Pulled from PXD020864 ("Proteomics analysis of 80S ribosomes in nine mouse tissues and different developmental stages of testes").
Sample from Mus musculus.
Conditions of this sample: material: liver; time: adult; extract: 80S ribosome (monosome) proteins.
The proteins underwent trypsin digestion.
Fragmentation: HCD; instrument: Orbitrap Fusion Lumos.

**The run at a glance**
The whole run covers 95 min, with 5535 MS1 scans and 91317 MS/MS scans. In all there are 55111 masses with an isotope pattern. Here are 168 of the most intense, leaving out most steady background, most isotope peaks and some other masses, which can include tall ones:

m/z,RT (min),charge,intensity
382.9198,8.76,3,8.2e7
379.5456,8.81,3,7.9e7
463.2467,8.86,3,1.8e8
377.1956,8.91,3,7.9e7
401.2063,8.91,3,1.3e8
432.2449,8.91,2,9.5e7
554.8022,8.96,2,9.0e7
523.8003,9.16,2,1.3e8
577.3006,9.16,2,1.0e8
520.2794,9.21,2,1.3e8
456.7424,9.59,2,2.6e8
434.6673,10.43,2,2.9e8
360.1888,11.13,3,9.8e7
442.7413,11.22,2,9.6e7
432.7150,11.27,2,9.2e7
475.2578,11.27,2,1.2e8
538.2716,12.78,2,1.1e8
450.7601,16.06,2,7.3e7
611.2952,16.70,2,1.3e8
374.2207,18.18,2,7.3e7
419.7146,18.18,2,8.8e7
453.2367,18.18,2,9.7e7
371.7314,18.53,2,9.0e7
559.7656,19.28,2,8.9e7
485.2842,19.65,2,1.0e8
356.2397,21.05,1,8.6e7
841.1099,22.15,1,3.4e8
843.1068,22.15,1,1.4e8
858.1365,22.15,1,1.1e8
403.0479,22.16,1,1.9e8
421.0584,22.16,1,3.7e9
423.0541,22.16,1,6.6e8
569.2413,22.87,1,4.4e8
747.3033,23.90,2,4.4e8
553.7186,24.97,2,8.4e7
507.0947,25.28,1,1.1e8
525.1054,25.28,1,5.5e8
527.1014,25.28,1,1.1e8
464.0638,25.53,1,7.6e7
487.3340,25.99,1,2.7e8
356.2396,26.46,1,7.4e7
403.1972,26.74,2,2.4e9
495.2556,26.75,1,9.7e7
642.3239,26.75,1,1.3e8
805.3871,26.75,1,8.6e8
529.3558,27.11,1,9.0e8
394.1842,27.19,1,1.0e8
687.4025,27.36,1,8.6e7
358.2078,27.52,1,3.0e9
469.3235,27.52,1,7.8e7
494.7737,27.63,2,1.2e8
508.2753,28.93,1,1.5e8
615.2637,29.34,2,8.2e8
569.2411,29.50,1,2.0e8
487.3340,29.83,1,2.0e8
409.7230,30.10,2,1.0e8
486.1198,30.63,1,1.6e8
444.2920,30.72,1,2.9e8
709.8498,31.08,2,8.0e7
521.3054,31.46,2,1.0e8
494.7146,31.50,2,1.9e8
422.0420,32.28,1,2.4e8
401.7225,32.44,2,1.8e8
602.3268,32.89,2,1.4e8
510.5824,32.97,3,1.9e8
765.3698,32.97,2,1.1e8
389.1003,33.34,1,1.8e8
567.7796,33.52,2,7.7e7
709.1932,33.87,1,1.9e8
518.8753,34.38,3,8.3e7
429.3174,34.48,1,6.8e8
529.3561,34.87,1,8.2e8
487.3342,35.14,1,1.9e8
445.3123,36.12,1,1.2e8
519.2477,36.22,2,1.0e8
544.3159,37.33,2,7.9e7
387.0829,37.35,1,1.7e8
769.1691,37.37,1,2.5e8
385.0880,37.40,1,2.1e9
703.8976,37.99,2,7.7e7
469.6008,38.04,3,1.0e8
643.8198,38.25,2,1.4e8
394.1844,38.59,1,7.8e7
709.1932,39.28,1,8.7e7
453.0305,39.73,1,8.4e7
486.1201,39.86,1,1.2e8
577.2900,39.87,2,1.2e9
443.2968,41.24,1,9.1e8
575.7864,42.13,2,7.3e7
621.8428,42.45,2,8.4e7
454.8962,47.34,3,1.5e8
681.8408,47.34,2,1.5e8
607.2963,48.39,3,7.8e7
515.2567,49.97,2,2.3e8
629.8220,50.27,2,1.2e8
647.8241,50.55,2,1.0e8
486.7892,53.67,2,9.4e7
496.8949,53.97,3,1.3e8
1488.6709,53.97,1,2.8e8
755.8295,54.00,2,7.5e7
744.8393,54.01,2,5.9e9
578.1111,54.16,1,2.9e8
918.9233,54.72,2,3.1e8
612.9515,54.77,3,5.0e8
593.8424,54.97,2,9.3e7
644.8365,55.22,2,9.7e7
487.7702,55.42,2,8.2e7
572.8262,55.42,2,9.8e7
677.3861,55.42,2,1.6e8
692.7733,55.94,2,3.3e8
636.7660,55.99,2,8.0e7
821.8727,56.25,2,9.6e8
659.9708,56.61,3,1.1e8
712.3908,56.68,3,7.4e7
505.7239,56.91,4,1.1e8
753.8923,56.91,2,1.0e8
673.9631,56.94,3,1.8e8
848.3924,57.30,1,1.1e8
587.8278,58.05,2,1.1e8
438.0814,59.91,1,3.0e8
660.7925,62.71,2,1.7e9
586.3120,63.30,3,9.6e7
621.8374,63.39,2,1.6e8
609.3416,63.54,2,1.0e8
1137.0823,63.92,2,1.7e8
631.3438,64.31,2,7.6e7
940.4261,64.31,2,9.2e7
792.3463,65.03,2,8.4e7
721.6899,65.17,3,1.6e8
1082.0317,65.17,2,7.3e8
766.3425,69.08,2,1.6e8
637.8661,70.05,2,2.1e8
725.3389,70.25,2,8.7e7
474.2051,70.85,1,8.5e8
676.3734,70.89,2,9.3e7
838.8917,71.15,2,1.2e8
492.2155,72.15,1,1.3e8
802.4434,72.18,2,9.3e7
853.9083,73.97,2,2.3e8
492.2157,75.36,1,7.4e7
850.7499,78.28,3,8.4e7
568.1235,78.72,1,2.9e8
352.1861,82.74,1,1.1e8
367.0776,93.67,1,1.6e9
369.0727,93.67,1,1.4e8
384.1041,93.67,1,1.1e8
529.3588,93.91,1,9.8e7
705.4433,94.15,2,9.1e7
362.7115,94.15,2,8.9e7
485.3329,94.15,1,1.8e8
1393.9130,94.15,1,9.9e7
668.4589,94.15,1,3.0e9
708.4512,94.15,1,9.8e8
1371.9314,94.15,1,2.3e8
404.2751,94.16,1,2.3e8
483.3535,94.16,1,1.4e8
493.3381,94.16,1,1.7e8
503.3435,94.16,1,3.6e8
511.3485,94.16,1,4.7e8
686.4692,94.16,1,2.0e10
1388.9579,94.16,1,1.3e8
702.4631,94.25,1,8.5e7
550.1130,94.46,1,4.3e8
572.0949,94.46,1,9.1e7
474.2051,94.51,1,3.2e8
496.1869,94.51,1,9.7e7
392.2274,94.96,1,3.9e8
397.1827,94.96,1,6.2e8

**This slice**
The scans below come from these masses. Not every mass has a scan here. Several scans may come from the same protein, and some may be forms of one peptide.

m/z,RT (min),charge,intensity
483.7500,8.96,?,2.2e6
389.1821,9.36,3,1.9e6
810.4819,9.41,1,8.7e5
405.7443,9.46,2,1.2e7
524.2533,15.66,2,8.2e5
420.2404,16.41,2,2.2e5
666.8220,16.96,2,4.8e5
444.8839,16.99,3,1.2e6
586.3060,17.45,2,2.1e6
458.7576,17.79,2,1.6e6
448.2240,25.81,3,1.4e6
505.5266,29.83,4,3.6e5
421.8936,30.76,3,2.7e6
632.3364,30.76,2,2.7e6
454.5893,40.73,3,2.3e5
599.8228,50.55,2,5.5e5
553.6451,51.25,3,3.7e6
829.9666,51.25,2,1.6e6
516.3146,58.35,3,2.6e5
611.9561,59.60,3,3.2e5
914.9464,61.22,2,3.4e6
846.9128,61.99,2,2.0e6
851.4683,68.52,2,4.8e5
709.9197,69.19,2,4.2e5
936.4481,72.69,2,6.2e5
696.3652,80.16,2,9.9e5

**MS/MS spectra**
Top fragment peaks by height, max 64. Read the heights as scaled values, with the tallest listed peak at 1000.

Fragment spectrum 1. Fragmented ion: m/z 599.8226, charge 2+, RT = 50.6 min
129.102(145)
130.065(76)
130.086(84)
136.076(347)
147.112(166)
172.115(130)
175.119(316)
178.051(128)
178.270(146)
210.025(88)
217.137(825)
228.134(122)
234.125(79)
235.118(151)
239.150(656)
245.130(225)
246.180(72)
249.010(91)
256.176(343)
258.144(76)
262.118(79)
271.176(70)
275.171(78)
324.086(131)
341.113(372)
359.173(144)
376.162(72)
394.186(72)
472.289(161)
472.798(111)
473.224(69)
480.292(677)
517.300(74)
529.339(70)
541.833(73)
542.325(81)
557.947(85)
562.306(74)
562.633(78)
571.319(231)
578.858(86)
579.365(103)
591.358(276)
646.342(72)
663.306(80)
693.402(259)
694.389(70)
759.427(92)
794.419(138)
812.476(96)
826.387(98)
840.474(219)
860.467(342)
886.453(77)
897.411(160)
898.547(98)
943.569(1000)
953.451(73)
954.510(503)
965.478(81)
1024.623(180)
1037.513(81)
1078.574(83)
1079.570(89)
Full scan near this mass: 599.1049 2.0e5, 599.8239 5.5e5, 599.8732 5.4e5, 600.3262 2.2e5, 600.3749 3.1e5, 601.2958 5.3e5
Candidate sequences:
1) MLNFNVPHVK: 99%
Peak assignments:
129.102 → y1-H2O
130.086 → y1-NH3
147.112 → y1
217.137 → a2
245.130 → b2
246.180 → y2
359.173 → b3
376.162 → internal NFN
480.292 → y4
579.365 → y5
693.402 → y6
840.474 → y7
953.451 → b8
954.510 → y8

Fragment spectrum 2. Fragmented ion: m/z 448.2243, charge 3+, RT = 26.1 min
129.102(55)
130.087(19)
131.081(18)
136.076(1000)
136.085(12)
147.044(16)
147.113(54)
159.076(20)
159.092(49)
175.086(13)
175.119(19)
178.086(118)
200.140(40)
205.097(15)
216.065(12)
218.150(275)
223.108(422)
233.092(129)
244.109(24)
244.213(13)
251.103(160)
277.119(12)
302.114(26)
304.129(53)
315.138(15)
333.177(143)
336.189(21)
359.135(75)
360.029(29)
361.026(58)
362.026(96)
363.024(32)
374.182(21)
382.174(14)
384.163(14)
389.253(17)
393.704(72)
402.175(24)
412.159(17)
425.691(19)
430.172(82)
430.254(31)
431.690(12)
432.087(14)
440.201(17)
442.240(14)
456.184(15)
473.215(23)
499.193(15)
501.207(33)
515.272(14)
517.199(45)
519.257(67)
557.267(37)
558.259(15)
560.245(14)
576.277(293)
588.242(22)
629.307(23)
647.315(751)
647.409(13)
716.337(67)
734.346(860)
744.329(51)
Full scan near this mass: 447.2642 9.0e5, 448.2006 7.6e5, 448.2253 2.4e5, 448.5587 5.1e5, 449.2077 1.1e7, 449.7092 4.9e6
Candidate sequences:
1) RGLDDDRGPWR: 90%
Peak assignments:
159.092 → W immonium
175.119 → y1
336.189 → y5++
393.704 → y6++
442.240 → b4
515.272 → y4
557.267 → b5
Probably co-isolated: YSAGWDAK, charge 2, m/z 449.21; its peaks: y1 147.113, y2 218.150, b2 251.103, y3 333.177, y4 519.257, y5 576.277, y6 647.315, y7 734.346

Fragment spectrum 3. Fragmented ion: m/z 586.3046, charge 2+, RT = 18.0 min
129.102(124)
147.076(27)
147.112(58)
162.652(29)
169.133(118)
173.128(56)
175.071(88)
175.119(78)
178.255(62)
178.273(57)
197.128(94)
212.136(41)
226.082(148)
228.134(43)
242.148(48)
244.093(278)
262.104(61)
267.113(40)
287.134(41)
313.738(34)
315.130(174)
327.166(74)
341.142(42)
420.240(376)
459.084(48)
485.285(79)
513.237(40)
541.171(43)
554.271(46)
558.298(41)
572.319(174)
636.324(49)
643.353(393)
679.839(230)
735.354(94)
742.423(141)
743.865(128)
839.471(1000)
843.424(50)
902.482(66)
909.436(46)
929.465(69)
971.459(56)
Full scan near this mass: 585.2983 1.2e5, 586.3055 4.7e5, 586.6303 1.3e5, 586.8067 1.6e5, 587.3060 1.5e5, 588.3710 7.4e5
Candidate sequences:
1) SSSAPVASPNVR: 99%
Peak assignments:
147.076 → a2
169.133 → internal PV-CO
175.071 → b2
175.119 → y1
197.128 → internal PV
244.093 → b3-H2O
262.104 → b3
315.130 → b4-H2O
420.240 → y8++
485.285 → y4
572.319 → y5
643.353 → y6
742.423 → y7
839.471 → y8

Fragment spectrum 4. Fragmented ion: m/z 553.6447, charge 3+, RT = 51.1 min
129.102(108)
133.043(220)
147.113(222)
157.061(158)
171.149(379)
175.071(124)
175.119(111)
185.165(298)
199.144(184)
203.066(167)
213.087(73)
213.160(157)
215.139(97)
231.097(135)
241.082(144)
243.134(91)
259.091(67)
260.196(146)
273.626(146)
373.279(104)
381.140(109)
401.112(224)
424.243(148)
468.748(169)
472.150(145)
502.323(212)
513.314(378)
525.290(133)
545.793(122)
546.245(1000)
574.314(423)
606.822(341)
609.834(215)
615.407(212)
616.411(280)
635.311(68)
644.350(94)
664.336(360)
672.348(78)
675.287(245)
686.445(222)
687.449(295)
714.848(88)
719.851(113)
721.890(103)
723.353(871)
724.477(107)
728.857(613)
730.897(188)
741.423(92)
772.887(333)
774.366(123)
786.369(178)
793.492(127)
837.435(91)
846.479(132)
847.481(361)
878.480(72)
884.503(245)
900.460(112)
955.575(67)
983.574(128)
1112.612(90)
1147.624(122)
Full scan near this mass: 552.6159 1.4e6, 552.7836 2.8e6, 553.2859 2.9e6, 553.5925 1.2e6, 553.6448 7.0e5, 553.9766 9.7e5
Candidate sequences:
1) VVEIAPATHLDPQLR: 99%
Peak assignments:
171.149 → a2
175.119 → y1
199.144 → b2
513.314 → y4
574.314 → y10++
609.834 → y11++
721.890 → y13-H2O++
730.897 → y13++
741.423 → y6
878.480 → y7
1147.624 → y10
Probably co-isolated: EEC(+57.02)ALEIIK, charge 2, m/z 552.78; its peaks: y1 147.113, b2 259.091, y2 260.196, y3 373.279, y4 502.323, y5 615.407, y6 686.445, y7 846.479

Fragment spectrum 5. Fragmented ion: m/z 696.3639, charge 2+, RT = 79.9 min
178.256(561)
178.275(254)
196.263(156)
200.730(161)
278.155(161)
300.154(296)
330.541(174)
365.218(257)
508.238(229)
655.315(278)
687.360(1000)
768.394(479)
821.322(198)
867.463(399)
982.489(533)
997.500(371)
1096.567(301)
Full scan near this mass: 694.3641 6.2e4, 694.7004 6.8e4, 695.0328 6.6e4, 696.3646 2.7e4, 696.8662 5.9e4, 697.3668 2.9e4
Candidate sequences:
1) QPALDVLYDVMK: 90%
Peak assignments:
278.155 → y2
300.154 → internal ALD
508.238 → b5-NH3
655.315 → y5
687.360 → precursor-H2O++
768.394 → y6
867.463 → y7
982.489 → y8
997.500 → b9-H2O
1096.567 → b10-H2O

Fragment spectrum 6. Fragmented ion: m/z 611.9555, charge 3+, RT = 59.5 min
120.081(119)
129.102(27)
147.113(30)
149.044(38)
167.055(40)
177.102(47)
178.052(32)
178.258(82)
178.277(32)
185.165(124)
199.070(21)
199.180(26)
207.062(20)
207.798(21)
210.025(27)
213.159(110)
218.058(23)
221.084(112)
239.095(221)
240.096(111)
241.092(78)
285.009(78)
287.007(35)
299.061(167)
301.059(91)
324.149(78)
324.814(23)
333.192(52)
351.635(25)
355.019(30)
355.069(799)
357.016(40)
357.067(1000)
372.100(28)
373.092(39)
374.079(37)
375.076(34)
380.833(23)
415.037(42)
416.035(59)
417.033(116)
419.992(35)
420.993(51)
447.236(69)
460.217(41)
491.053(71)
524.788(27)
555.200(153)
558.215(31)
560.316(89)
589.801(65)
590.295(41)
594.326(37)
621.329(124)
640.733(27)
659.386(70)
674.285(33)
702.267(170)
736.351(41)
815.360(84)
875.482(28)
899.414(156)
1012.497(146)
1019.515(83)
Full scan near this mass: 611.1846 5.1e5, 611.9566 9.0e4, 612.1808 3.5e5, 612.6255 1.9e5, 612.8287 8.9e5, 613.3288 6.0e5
Candidate sequences:
1) HC(+57.02)QEFLGSSEVINWK: 99%
Peak assignments:
120.081 → F immonium
129.102 → y1-H2O
147.113 → y1
333.192 → y2
351.635 → b5++
447.236 → y3
555.200 → b4
560.316 → y4
659.386 → y5
702.267 → b5
815.360 → b6
1019.515 → y9
Probably co-isolated: VLLYDPDYVK, charge 2, m/z 612.83; its peaks: b2 213.159, y5 621.329, y6 736.351, y7 899.414, y8 1012.497

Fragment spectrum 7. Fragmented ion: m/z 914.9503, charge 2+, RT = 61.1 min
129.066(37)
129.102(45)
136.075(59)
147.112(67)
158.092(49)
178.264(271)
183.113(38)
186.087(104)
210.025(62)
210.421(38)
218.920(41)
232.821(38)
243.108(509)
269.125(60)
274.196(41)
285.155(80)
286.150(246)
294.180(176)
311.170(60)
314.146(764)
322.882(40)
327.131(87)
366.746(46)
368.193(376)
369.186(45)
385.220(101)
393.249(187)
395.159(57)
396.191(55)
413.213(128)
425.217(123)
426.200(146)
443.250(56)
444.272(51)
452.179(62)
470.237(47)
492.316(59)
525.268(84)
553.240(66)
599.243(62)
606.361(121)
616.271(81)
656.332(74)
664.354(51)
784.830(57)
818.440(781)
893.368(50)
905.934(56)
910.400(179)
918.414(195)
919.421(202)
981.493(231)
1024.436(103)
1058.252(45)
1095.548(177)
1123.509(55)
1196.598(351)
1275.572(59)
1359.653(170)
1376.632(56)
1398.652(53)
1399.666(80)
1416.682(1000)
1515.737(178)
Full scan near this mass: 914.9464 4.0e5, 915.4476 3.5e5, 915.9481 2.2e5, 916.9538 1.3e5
Candidate sequences:
1) GANAVGYTNYPDNVVFK: 90%
Peak assignments:
129.066 → b2
129.102 → y1-H2O
136.075 → Y immonium
147.112 → y1
158.092 → internal AN-CO
186.087 → internal AN
243.108 → b3
285.155 → internal NAV
286.150 → a4
294.180 → y2
314.146 → b4
327.131 → internal PDN
385.220 → a5
393.249 → y3
396.191 → b5-NH3
413.213 → b5
426.200 → internal PDNV
470.237 → b6
492.316 → y4
525.268 → internal PDNVV
606.361 → y5
616.271 → b7-NH3
818.440 → y7
905.934 → precursor-H2O++
981.493 → y8
1095.548 → y9
1196.598 → y10
1359.653 → y11
1398.652 → y12-H2O
1399.666 → y12-NH3
1416.682 → y12
1515.737 → y13

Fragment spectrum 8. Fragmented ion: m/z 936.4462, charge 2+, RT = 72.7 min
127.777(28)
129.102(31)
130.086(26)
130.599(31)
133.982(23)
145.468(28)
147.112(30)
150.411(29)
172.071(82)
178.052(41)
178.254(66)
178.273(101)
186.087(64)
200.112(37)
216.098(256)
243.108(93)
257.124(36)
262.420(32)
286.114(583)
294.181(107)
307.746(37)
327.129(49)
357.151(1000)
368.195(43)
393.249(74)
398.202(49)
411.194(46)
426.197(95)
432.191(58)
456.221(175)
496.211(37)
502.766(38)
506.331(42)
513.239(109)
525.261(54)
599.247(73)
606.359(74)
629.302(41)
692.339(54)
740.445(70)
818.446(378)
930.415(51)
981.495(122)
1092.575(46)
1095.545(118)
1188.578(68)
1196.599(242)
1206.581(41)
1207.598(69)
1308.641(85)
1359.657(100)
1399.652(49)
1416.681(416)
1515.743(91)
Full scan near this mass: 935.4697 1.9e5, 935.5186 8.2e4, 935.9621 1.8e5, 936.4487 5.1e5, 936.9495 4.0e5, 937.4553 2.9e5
Against scan 7, the neutral mass is about 42.99 Da heavier. The peaks in common include scan 7's y5, y7, y8, y9, y10, y11, y12 and y13. Shifted by that mass: that scan's b6 to 513.239.
Candidate sequences:
1) (+43.01)-GANAVGYTNYPDNVVFK: 85%
2) something else: 15%
Peak assignments:
129.102 → y1-H2O
130.086 → y1-NH3
147.112 → y1
172.071 → b2
186.087 → internal AN
216.098 → internal TN
257.124 → internal ANA
286.114 → b3
294.181 → y2
327.129 → internal PDN
357.151 → b4
393.249 → y3
426.197 → internal PDNV
456.221 → b5
496.211 → b6-NH3
513.239 → b6
606.359 → y5
818.446 → y7
981.495 → y8
1095.545 → y9
1196.599 → y10
1359.657 → y11
1399.652 → y12-NH3
1416.681 → y12
1515.743 → y13

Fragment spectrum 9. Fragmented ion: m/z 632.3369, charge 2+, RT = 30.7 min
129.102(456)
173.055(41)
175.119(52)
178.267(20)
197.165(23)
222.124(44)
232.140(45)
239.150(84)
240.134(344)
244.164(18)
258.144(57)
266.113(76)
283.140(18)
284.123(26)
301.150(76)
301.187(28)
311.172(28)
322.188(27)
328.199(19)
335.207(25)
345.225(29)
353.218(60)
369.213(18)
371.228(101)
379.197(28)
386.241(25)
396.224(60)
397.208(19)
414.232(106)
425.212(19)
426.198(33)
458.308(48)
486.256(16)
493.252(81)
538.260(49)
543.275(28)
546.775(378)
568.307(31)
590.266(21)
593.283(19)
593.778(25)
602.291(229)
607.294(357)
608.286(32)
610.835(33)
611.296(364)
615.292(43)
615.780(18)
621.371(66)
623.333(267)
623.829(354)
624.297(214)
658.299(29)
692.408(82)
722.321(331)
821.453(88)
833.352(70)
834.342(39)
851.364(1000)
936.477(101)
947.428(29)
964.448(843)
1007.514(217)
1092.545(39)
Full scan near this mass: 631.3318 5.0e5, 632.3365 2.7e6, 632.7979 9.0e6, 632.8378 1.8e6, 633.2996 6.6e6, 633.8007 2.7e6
Candidate sequences:
1) QKADEAYLIGR: 99%
Peak assignments:
175.119 → y1
232.140 → y2
239.150 → b2-H2O
240.134 → b2-NH3
311.172 → b3-NH3
328.199 → b3
345.225 → y3
425.212 → b4-H2O
426.198 → b4-NH3
458.308 → y4
568.307 → y10++
621.371 → y5
623.333 → precursor-H2O++
623.829 → precursor-NH3++
692.408 → y6
821.453 → y7
936.477 → y8
1007.514 → y9

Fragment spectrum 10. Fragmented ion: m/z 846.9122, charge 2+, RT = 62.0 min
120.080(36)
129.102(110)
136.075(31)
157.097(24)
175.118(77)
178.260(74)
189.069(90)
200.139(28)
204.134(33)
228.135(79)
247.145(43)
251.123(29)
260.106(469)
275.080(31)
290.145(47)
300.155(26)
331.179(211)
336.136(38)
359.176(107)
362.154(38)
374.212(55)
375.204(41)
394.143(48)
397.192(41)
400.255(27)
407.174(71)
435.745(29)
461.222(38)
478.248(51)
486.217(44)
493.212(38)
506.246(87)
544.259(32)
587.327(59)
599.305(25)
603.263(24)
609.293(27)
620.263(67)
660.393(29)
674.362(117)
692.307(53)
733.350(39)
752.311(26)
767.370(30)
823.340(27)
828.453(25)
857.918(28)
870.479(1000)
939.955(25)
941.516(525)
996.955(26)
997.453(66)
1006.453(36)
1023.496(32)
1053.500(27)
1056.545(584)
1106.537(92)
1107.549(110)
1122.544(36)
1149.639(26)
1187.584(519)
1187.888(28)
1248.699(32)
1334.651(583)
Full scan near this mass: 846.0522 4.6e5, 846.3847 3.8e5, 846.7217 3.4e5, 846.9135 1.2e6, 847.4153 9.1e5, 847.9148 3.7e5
Candidate sequences:
1) MGAVFMDAPVSGGVGAAR: 99%
Peak assignments:
120.080 → F immonium
129.102 → internal GV-CO
157.097 → internal GV
175.118 → y1
189.069 → b2
228.135 → internal GAV
247.145 → internal VF
260.106 → b3
331.179 → a4
359.176 → b4
374.212 → y4
375.204 → internal GAVF
394.143 → internal FMD
435.745 → y10++
478.248 → a5
493.212 → internal VFMD
506.246 → b5
587.327 → y7
674.362 → y8
752.311 → b7
823.340 → b8
870.479 → y10
941.516 → y11
1056.545 → y12
1187.584 → y13
1334.651 → y14

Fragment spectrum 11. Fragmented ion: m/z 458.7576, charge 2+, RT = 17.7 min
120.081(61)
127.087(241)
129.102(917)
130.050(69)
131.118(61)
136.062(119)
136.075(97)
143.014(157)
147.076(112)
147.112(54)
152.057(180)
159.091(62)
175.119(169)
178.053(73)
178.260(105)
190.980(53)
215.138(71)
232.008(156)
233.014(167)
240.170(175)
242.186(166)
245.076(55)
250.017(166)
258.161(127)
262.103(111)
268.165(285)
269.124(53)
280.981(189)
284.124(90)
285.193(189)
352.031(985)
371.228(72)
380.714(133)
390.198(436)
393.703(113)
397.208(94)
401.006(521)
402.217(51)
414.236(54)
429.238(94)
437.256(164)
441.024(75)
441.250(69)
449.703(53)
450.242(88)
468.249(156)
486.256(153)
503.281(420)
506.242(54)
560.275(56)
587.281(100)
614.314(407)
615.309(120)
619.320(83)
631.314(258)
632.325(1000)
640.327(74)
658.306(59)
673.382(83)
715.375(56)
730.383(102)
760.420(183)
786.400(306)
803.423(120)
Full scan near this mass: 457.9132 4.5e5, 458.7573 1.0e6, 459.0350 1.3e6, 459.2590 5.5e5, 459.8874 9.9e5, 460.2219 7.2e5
Candidate sequences:
1) KDIQEGVK: 65%
2) something else: 35%
Peak assignments:
129.102 → y1-H2O
147.112 → y1
285.193 → y3-H2O
414.236 → y4-H2O
450.242 → precursor-NH3++
468.249 → b4-NH3
614.314 → b5
673.382 → y6

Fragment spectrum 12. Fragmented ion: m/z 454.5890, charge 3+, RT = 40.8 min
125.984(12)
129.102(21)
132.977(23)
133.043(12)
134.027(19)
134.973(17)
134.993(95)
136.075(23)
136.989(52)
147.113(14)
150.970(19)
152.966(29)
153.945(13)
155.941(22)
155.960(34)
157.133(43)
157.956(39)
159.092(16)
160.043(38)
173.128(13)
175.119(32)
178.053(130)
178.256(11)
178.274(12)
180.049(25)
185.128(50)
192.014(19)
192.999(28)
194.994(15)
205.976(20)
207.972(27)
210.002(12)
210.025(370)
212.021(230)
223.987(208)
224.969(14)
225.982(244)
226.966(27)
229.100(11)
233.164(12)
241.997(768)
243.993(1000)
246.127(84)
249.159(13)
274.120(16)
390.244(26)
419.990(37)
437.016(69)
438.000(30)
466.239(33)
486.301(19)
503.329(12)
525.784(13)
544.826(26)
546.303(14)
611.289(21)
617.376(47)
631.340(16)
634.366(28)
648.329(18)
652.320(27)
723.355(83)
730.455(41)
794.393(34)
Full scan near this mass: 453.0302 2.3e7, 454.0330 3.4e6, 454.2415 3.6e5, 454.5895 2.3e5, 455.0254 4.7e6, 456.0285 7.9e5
Candidate sequences:
1) C(+57.02)ITGTVLNISKR: 90%
Peak assignments:
133.043 → a1
175.119 → y1
246.127 → a2
274.120 → b2
390.244 → y3
486.301 → y4-NH3
503.329 → y4
544.826 → y10++
617.376 → y5
730.455 → y6
Probably co-isolated: LAAWYQR, charge 2, m/z 454.24; its peaks: b2 185.128, y3 466.239, y4 652.320, y5 723.355, y6 794.393

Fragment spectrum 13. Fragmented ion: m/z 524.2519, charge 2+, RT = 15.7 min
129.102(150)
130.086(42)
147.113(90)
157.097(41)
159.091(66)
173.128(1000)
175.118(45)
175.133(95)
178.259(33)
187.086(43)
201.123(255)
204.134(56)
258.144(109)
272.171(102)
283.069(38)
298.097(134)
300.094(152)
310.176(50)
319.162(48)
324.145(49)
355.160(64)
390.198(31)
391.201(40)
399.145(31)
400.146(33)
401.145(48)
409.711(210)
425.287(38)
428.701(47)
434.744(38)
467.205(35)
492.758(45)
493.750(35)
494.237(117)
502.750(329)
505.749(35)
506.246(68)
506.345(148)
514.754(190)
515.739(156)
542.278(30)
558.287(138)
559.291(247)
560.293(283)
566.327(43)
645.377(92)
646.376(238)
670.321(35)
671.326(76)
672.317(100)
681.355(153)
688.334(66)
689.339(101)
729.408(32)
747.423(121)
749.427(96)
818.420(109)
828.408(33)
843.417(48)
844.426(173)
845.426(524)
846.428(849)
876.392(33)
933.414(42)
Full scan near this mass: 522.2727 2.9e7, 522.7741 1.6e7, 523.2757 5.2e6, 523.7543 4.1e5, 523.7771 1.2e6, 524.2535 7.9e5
Candidate sequences:
1) (+43.01)-WHDKQYK: 40%
2) something else: 60%
Peak assignments:
129.102 → y1-H2O
130.086 → y1-NH3
147.113 → y1
159.091 → W immonium
310.176 → y2
409.711 → y6++
515.739 → precursor-NH3++
566.327 → y4
681.355 → y5
818.420 → y6

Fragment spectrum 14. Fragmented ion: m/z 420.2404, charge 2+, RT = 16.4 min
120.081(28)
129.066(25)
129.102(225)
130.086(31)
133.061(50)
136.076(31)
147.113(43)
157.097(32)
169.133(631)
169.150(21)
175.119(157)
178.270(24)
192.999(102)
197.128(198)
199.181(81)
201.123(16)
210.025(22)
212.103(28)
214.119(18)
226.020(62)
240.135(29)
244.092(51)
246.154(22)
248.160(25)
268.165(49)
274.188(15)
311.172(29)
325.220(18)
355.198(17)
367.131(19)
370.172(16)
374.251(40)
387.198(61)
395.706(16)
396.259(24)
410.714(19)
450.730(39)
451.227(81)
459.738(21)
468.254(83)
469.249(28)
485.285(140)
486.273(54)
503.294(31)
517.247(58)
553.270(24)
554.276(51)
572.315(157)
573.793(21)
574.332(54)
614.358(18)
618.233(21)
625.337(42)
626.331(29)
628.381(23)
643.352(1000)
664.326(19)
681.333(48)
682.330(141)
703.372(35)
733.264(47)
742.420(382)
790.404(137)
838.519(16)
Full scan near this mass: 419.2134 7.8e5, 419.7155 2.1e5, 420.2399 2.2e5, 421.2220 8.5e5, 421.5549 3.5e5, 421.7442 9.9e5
Against scan 3, this peptide measures about 332.13 Da lighter. Shared peaks include scan 3's y1, y4, y5, y6 and y7.
Candidate sequences:
1) PVASPNVR: 99%
Peak assignments:
169.133 → a2
175.119 → y1
197.128 → b2
212.103 → internal PN
214.119 → internal NV
268.165 → b3
274.188 → y2
311.172 → internal PNV
355.198 → b4
370.172 → internal ASPN
468.254 → y4-NH3
485.285 → y4
572.315 → y5
625.337 → y6-H2O
626.331 → y6-NH3
643.352 → y6
742.420 → y7

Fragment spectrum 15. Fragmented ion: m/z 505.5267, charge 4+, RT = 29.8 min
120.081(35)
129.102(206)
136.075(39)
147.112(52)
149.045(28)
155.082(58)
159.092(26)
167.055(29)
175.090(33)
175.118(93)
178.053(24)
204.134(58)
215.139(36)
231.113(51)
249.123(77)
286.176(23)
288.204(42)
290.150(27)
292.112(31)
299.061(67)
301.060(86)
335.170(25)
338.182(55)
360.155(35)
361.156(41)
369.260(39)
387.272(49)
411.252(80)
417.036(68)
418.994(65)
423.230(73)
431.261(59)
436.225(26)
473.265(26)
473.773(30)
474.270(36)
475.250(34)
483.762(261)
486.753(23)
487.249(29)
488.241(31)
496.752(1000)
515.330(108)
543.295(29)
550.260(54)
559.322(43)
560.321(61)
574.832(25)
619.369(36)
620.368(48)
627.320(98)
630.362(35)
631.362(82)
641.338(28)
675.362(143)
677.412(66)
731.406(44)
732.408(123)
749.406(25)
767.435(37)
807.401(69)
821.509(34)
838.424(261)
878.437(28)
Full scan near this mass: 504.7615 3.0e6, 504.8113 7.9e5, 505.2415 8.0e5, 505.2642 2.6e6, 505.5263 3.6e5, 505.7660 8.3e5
Candidate sequences: unknown

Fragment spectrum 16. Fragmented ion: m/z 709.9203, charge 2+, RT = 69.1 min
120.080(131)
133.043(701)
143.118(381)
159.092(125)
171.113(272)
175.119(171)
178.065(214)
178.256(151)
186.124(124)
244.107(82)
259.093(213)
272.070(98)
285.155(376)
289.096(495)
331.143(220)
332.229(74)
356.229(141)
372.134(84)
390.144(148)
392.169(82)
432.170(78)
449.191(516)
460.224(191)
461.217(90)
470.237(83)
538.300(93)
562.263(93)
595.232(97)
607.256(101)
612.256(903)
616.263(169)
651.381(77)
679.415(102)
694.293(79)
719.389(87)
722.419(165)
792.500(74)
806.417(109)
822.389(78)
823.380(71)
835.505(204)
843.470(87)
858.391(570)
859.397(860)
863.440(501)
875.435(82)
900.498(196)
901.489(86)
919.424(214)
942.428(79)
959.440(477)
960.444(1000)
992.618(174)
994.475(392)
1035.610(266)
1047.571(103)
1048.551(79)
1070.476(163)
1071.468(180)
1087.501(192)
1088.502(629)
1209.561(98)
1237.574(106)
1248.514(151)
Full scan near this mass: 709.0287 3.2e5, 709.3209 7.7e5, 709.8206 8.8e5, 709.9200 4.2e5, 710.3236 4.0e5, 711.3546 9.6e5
Candidate sequences:
1) VANVSLLALYK(+43.01)GK: 35%
2) VANVSLLALYKGK(+43.01): 5%
3) something else: 60%
Too few site-determining ions to place the modification firmly.
Peak assignments, taking the likeliest candidate:
143.118 → a2
171.113 → b2
186.124 → y2-H2O
285.155 → b3
538.300 → y4
651.381 → y5
679.415 → b7-H2O
722.419 → y6
835.505 → y7
1035.610 → y9

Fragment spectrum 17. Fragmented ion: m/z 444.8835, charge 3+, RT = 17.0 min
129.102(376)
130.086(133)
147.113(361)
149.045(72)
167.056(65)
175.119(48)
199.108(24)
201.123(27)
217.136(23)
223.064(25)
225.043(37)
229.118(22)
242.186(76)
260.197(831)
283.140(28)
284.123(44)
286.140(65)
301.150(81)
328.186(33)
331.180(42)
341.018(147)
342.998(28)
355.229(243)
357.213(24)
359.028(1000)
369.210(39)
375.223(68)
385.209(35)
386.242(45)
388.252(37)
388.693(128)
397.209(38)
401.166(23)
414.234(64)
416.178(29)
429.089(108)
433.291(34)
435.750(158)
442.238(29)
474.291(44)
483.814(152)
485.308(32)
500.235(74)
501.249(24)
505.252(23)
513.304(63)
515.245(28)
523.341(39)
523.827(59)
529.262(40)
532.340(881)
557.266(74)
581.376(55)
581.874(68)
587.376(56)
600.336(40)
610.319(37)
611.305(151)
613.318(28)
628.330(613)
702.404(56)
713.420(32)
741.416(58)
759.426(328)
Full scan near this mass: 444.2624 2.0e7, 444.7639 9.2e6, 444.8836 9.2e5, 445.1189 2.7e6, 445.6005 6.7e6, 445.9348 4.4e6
Candidate sequences:
1) RIGDDDRGSWR: 90%
Peak assignments:
175.119 → y1
331.180 → y5++
388.693 → y6++
442.238 → b4
505.252 → y4
557.266 → b5
Probably co-isolated: KGDIVDIK, charge 2, m/z 444.26; its peaks: y1 147.113, y2 260.197, b3 301.150, y3 375.223, b4 414.234, y4 474.291, b5 513.304, y5 587.376, b6 628.330, y6 702.404, b7 741.416, y7 759.426

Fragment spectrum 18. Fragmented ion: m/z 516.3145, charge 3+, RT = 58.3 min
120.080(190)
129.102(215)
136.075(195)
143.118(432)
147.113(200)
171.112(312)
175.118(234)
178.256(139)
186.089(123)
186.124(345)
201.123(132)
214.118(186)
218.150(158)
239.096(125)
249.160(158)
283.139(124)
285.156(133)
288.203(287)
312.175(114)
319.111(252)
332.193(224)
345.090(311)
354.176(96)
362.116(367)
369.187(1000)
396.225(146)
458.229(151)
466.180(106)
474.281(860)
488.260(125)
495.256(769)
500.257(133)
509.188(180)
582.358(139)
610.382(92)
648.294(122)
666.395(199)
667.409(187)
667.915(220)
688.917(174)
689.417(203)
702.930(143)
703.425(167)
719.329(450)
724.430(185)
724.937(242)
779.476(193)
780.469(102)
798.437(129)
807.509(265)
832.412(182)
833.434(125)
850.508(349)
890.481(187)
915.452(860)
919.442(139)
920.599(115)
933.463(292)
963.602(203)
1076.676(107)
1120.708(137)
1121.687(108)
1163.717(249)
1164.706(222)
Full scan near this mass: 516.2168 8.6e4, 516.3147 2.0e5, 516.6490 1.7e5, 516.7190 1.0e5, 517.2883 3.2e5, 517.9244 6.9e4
Candidate sequences:
1) VANVSLLALYKGK(+43.01)K: 55%
2) VANVSLLALYK(+43.01)GKK: 35%
Too few site-determining ions to place the modification firmly.
Peak assignments, taking the likeliest candidate:
129.102 → y1-H2O
136.075 → Y immonium
143.118 → a2
147.113 → y1
171.112 → b2
285.156 → b3
582.358 → y10++
666.395 → y5
688.917 → y12++
689.417 → y12++ iso1
724.430 → y13++
724.937 → y13++ iso1
779.476 → y6
850.508 → y7
963.602 → y8
1076.676 → y9
1163.717 → y10

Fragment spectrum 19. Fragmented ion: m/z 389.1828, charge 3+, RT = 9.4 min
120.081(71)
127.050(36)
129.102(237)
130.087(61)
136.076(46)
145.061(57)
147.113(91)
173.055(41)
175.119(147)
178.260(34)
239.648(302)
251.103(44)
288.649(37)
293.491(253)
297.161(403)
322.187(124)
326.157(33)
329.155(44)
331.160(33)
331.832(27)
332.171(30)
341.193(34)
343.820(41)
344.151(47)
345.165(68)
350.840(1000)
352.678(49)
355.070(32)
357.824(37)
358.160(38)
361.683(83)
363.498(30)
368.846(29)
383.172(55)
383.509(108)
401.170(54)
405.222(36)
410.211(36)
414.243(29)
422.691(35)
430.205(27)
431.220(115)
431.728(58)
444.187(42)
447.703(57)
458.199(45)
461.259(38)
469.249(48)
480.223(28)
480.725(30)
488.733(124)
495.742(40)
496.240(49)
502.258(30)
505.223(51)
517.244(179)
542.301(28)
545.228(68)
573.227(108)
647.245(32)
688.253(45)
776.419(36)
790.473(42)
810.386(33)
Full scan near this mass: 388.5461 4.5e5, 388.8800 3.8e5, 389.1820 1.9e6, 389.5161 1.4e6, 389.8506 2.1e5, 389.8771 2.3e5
Candidate sequences:
1) DGDREDRFR: 99%
Peak assignments:
120.081 → F immonium
145.061 → a2
173.055 → b2
175.119 → y1
239.648 → y3++
288.649 → y4-NH3++
293.491 → y6+++
297.161 → y4++
322.187 → y2
329.155 → internal GDR
331.832 → y7+++
350.840 → y8+++
352.678 → y5-H2O++
361.683 → y5++
383.509 → precursor-NH3+++
431.220 → y6-NH3++
444.187 → b4
458.199 → internal GDRE
461.259 → y3-NH3
488.733 → y7-NH3++
517.244 → y8-NH3++
545.228 → a5
573.227 → b5
688.253 → b6

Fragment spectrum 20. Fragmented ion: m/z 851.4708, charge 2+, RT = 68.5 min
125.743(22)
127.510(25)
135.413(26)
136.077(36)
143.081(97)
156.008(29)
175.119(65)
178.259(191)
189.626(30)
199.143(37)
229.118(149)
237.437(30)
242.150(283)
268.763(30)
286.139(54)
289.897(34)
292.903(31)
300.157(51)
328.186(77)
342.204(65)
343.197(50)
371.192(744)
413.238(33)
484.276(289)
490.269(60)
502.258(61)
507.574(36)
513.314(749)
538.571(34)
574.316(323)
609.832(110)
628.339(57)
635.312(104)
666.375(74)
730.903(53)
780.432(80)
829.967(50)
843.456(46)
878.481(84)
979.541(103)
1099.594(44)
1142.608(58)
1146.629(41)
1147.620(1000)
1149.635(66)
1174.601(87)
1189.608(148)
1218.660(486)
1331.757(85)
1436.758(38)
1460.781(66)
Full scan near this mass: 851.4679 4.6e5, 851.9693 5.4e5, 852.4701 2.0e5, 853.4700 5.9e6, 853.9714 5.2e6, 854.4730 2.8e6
Relative to scan 4, the neutral mass is about 43.01 Da heavier. Recurring here: that scan's y1, y4, y7, y10, y10++, y11++ and y13++.
Candidate sequences:
1) (+43.01)-VVEIAPATHLDPQLR: 85%
2) something else: 15%
Peak assignments:
143.081 → b1
175.119 → y1
229.118 → internal VE
242.150 → b2
342.204 → internal VEI
343.197 → a3
371.192 → b3
413.238 → internal VEIA
484.276 → b4
490.269 → y8++
513.314 → y4
574.316 → y10++
609.832 → y11++
628.339 → y5
635.312 → internal PATHLD
666.375 → y12++
730.903 → y13++
780.432 → y14++
878.481 → y7
979.541 → y8
1147.620 → y10
1189.608 → b11
1218.660 → y11
1331.757 → y12
1460.781 → y13

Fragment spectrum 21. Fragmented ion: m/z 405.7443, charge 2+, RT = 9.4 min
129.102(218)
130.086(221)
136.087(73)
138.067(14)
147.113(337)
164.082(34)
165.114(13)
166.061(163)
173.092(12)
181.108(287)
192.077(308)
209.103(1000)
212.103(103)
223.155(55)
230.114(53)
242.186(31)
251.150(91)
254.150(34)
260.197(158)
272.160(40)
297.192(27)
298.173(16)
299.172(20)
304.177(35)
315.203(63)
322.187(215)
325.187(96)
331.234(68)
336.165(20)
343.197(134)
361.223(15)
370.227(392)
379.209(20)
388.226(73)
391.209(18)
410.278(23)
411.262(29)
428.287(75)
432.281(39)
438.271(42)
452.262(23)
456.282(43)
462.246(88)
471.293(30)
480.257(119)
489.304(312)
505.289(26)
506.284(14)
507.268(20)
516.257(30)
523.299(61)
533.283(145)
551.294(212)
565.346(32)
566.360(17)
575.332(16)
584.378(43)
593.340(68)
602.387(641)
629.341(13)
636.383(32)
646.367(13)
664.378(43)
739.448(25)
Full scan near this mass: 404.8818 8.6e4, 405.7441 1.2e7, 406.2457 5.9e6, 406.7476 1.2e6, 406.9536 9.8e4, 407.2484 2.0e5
Candidate sequences:
1) AHLGTALK: 99%
Peak assignments:
129.102 → y1-H2O
130.086 → y1-NH3
147.113 → y1
173.092 → internal TA
181.108 → a2
209.103 → b2
212.103 → internal GTA-H2O
223.155 → internal HL-CO
230.114 → internal GTA
242.186 → y2-H2O
251.150 → internal HL
254.150 → internal LGT-H2O
260.197 → y2
272.160 → internal LGT
304.177 → b3-H2O
322.187 → b3
331.234 → y3
343.197 → internal LGTA
361.223 → y7-H2O++
370.227 → y7++
379.209 → b4
432.281 → y4
452.262 → a5
462.246 → b5-H2O
471.293 → y5-H2O
480.257 → b5
489.304 → y5
523.299 → a6
533.283 → b6-H2O
551.294 → b6
584.378 → y6-H2O
602.387 → y6
636.383 → a7
646.367 → b7-H2O
664.378 → b7
739.448 → y7

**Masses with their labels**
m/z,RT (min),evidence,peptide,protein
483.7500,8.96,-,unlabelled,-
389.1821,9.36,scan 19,DGDREDRFR,Eif3a
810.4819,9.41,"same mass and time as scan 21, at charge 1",AHLGTALK,Rps23
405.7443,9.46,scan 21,AHLGTALK,Rps23
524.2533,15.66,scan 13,(+43.01)-WHDKQYK (only a guess),"Rps23, if the peptide is right"
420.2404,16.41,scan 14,PVASPNVR,Pc
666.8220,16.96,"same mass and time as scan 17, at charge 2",RIGDDDRGSWR,Eif3a
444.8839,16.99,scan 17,RIGDDDRGSWR,Eif3a
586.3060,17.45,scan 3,SSSAPVASPNVR,Pc
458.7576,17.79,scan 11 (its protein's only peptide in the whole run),KDIQEGVK (uncertain),"Rpusd3, if the peptide is right (rests on one peptide)"
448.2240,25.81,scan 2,RGLDDDRGPWR,Eif3a
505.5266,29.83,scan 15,unlabelled,-
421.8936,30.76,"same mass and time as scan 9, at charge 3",QKADEAYLIGR,Pc
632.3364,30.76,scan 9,QKADEAYLIGR,Pc
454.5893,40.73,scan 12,C(+57.02)ITGTVLNISKR,Rsl1d1
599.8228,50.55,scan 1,MLNFNVPHVK,Scfd1
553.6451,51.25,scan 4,VVEIAPATHLDPQLR,Pc
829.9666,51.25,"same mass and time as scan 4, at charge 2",VVEIAPATHLDPQLR,Pc
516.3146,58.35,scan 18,VANVSLLALYKGK(+43.01)K (site uncertain),Rps23
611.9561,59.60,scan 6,HC(+57.02)QEFLGSSEVINWK,Keg1
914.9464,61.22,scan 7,GANAVGYTNYPDNVVFK,Pc
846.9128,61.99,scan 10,MGAVFMDAPVSGGVGAAR,Hibadh
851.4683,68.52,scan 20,(+43.01)-VVEIAPATHLDPQLR,Pc
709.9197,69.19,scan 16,VANVSLLALYK(+43.01)GK (only a guess),"Rps23, if the peptide is right"
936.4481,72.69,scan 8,(+43.01)-GANAVGYTNYPDNVVFK,Pc
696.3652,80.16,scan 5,QPALDVLYDVMK,Eif3a

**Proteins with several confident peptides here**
- Scans 2, 5, 17 and 19: 4 peptides of Eukaryotic translation initiation factor 3 subunit A (Eif3a, P23116). These scans cover residues 25-36, 1000-1010, 1081-1091 and 1193-1201 of its 1344 residues.
- Scans 3, 4, 7, 8, 9, 14 and 20: 5 peptides of Pyruvate carboxylase, mitochondrial (Pc, Q05920). These scans cover residues 19-30, 78-88, 274-288 and 645-661 of its 1178 residues.
- Scans 18 and 21: 2 peptides of Small ribosomal subunit protein uS12 (Rps23, P62267). These scans cover residues 30-37 and 125-138 of its 143 residues. Scans 13 and 16 may belong here too.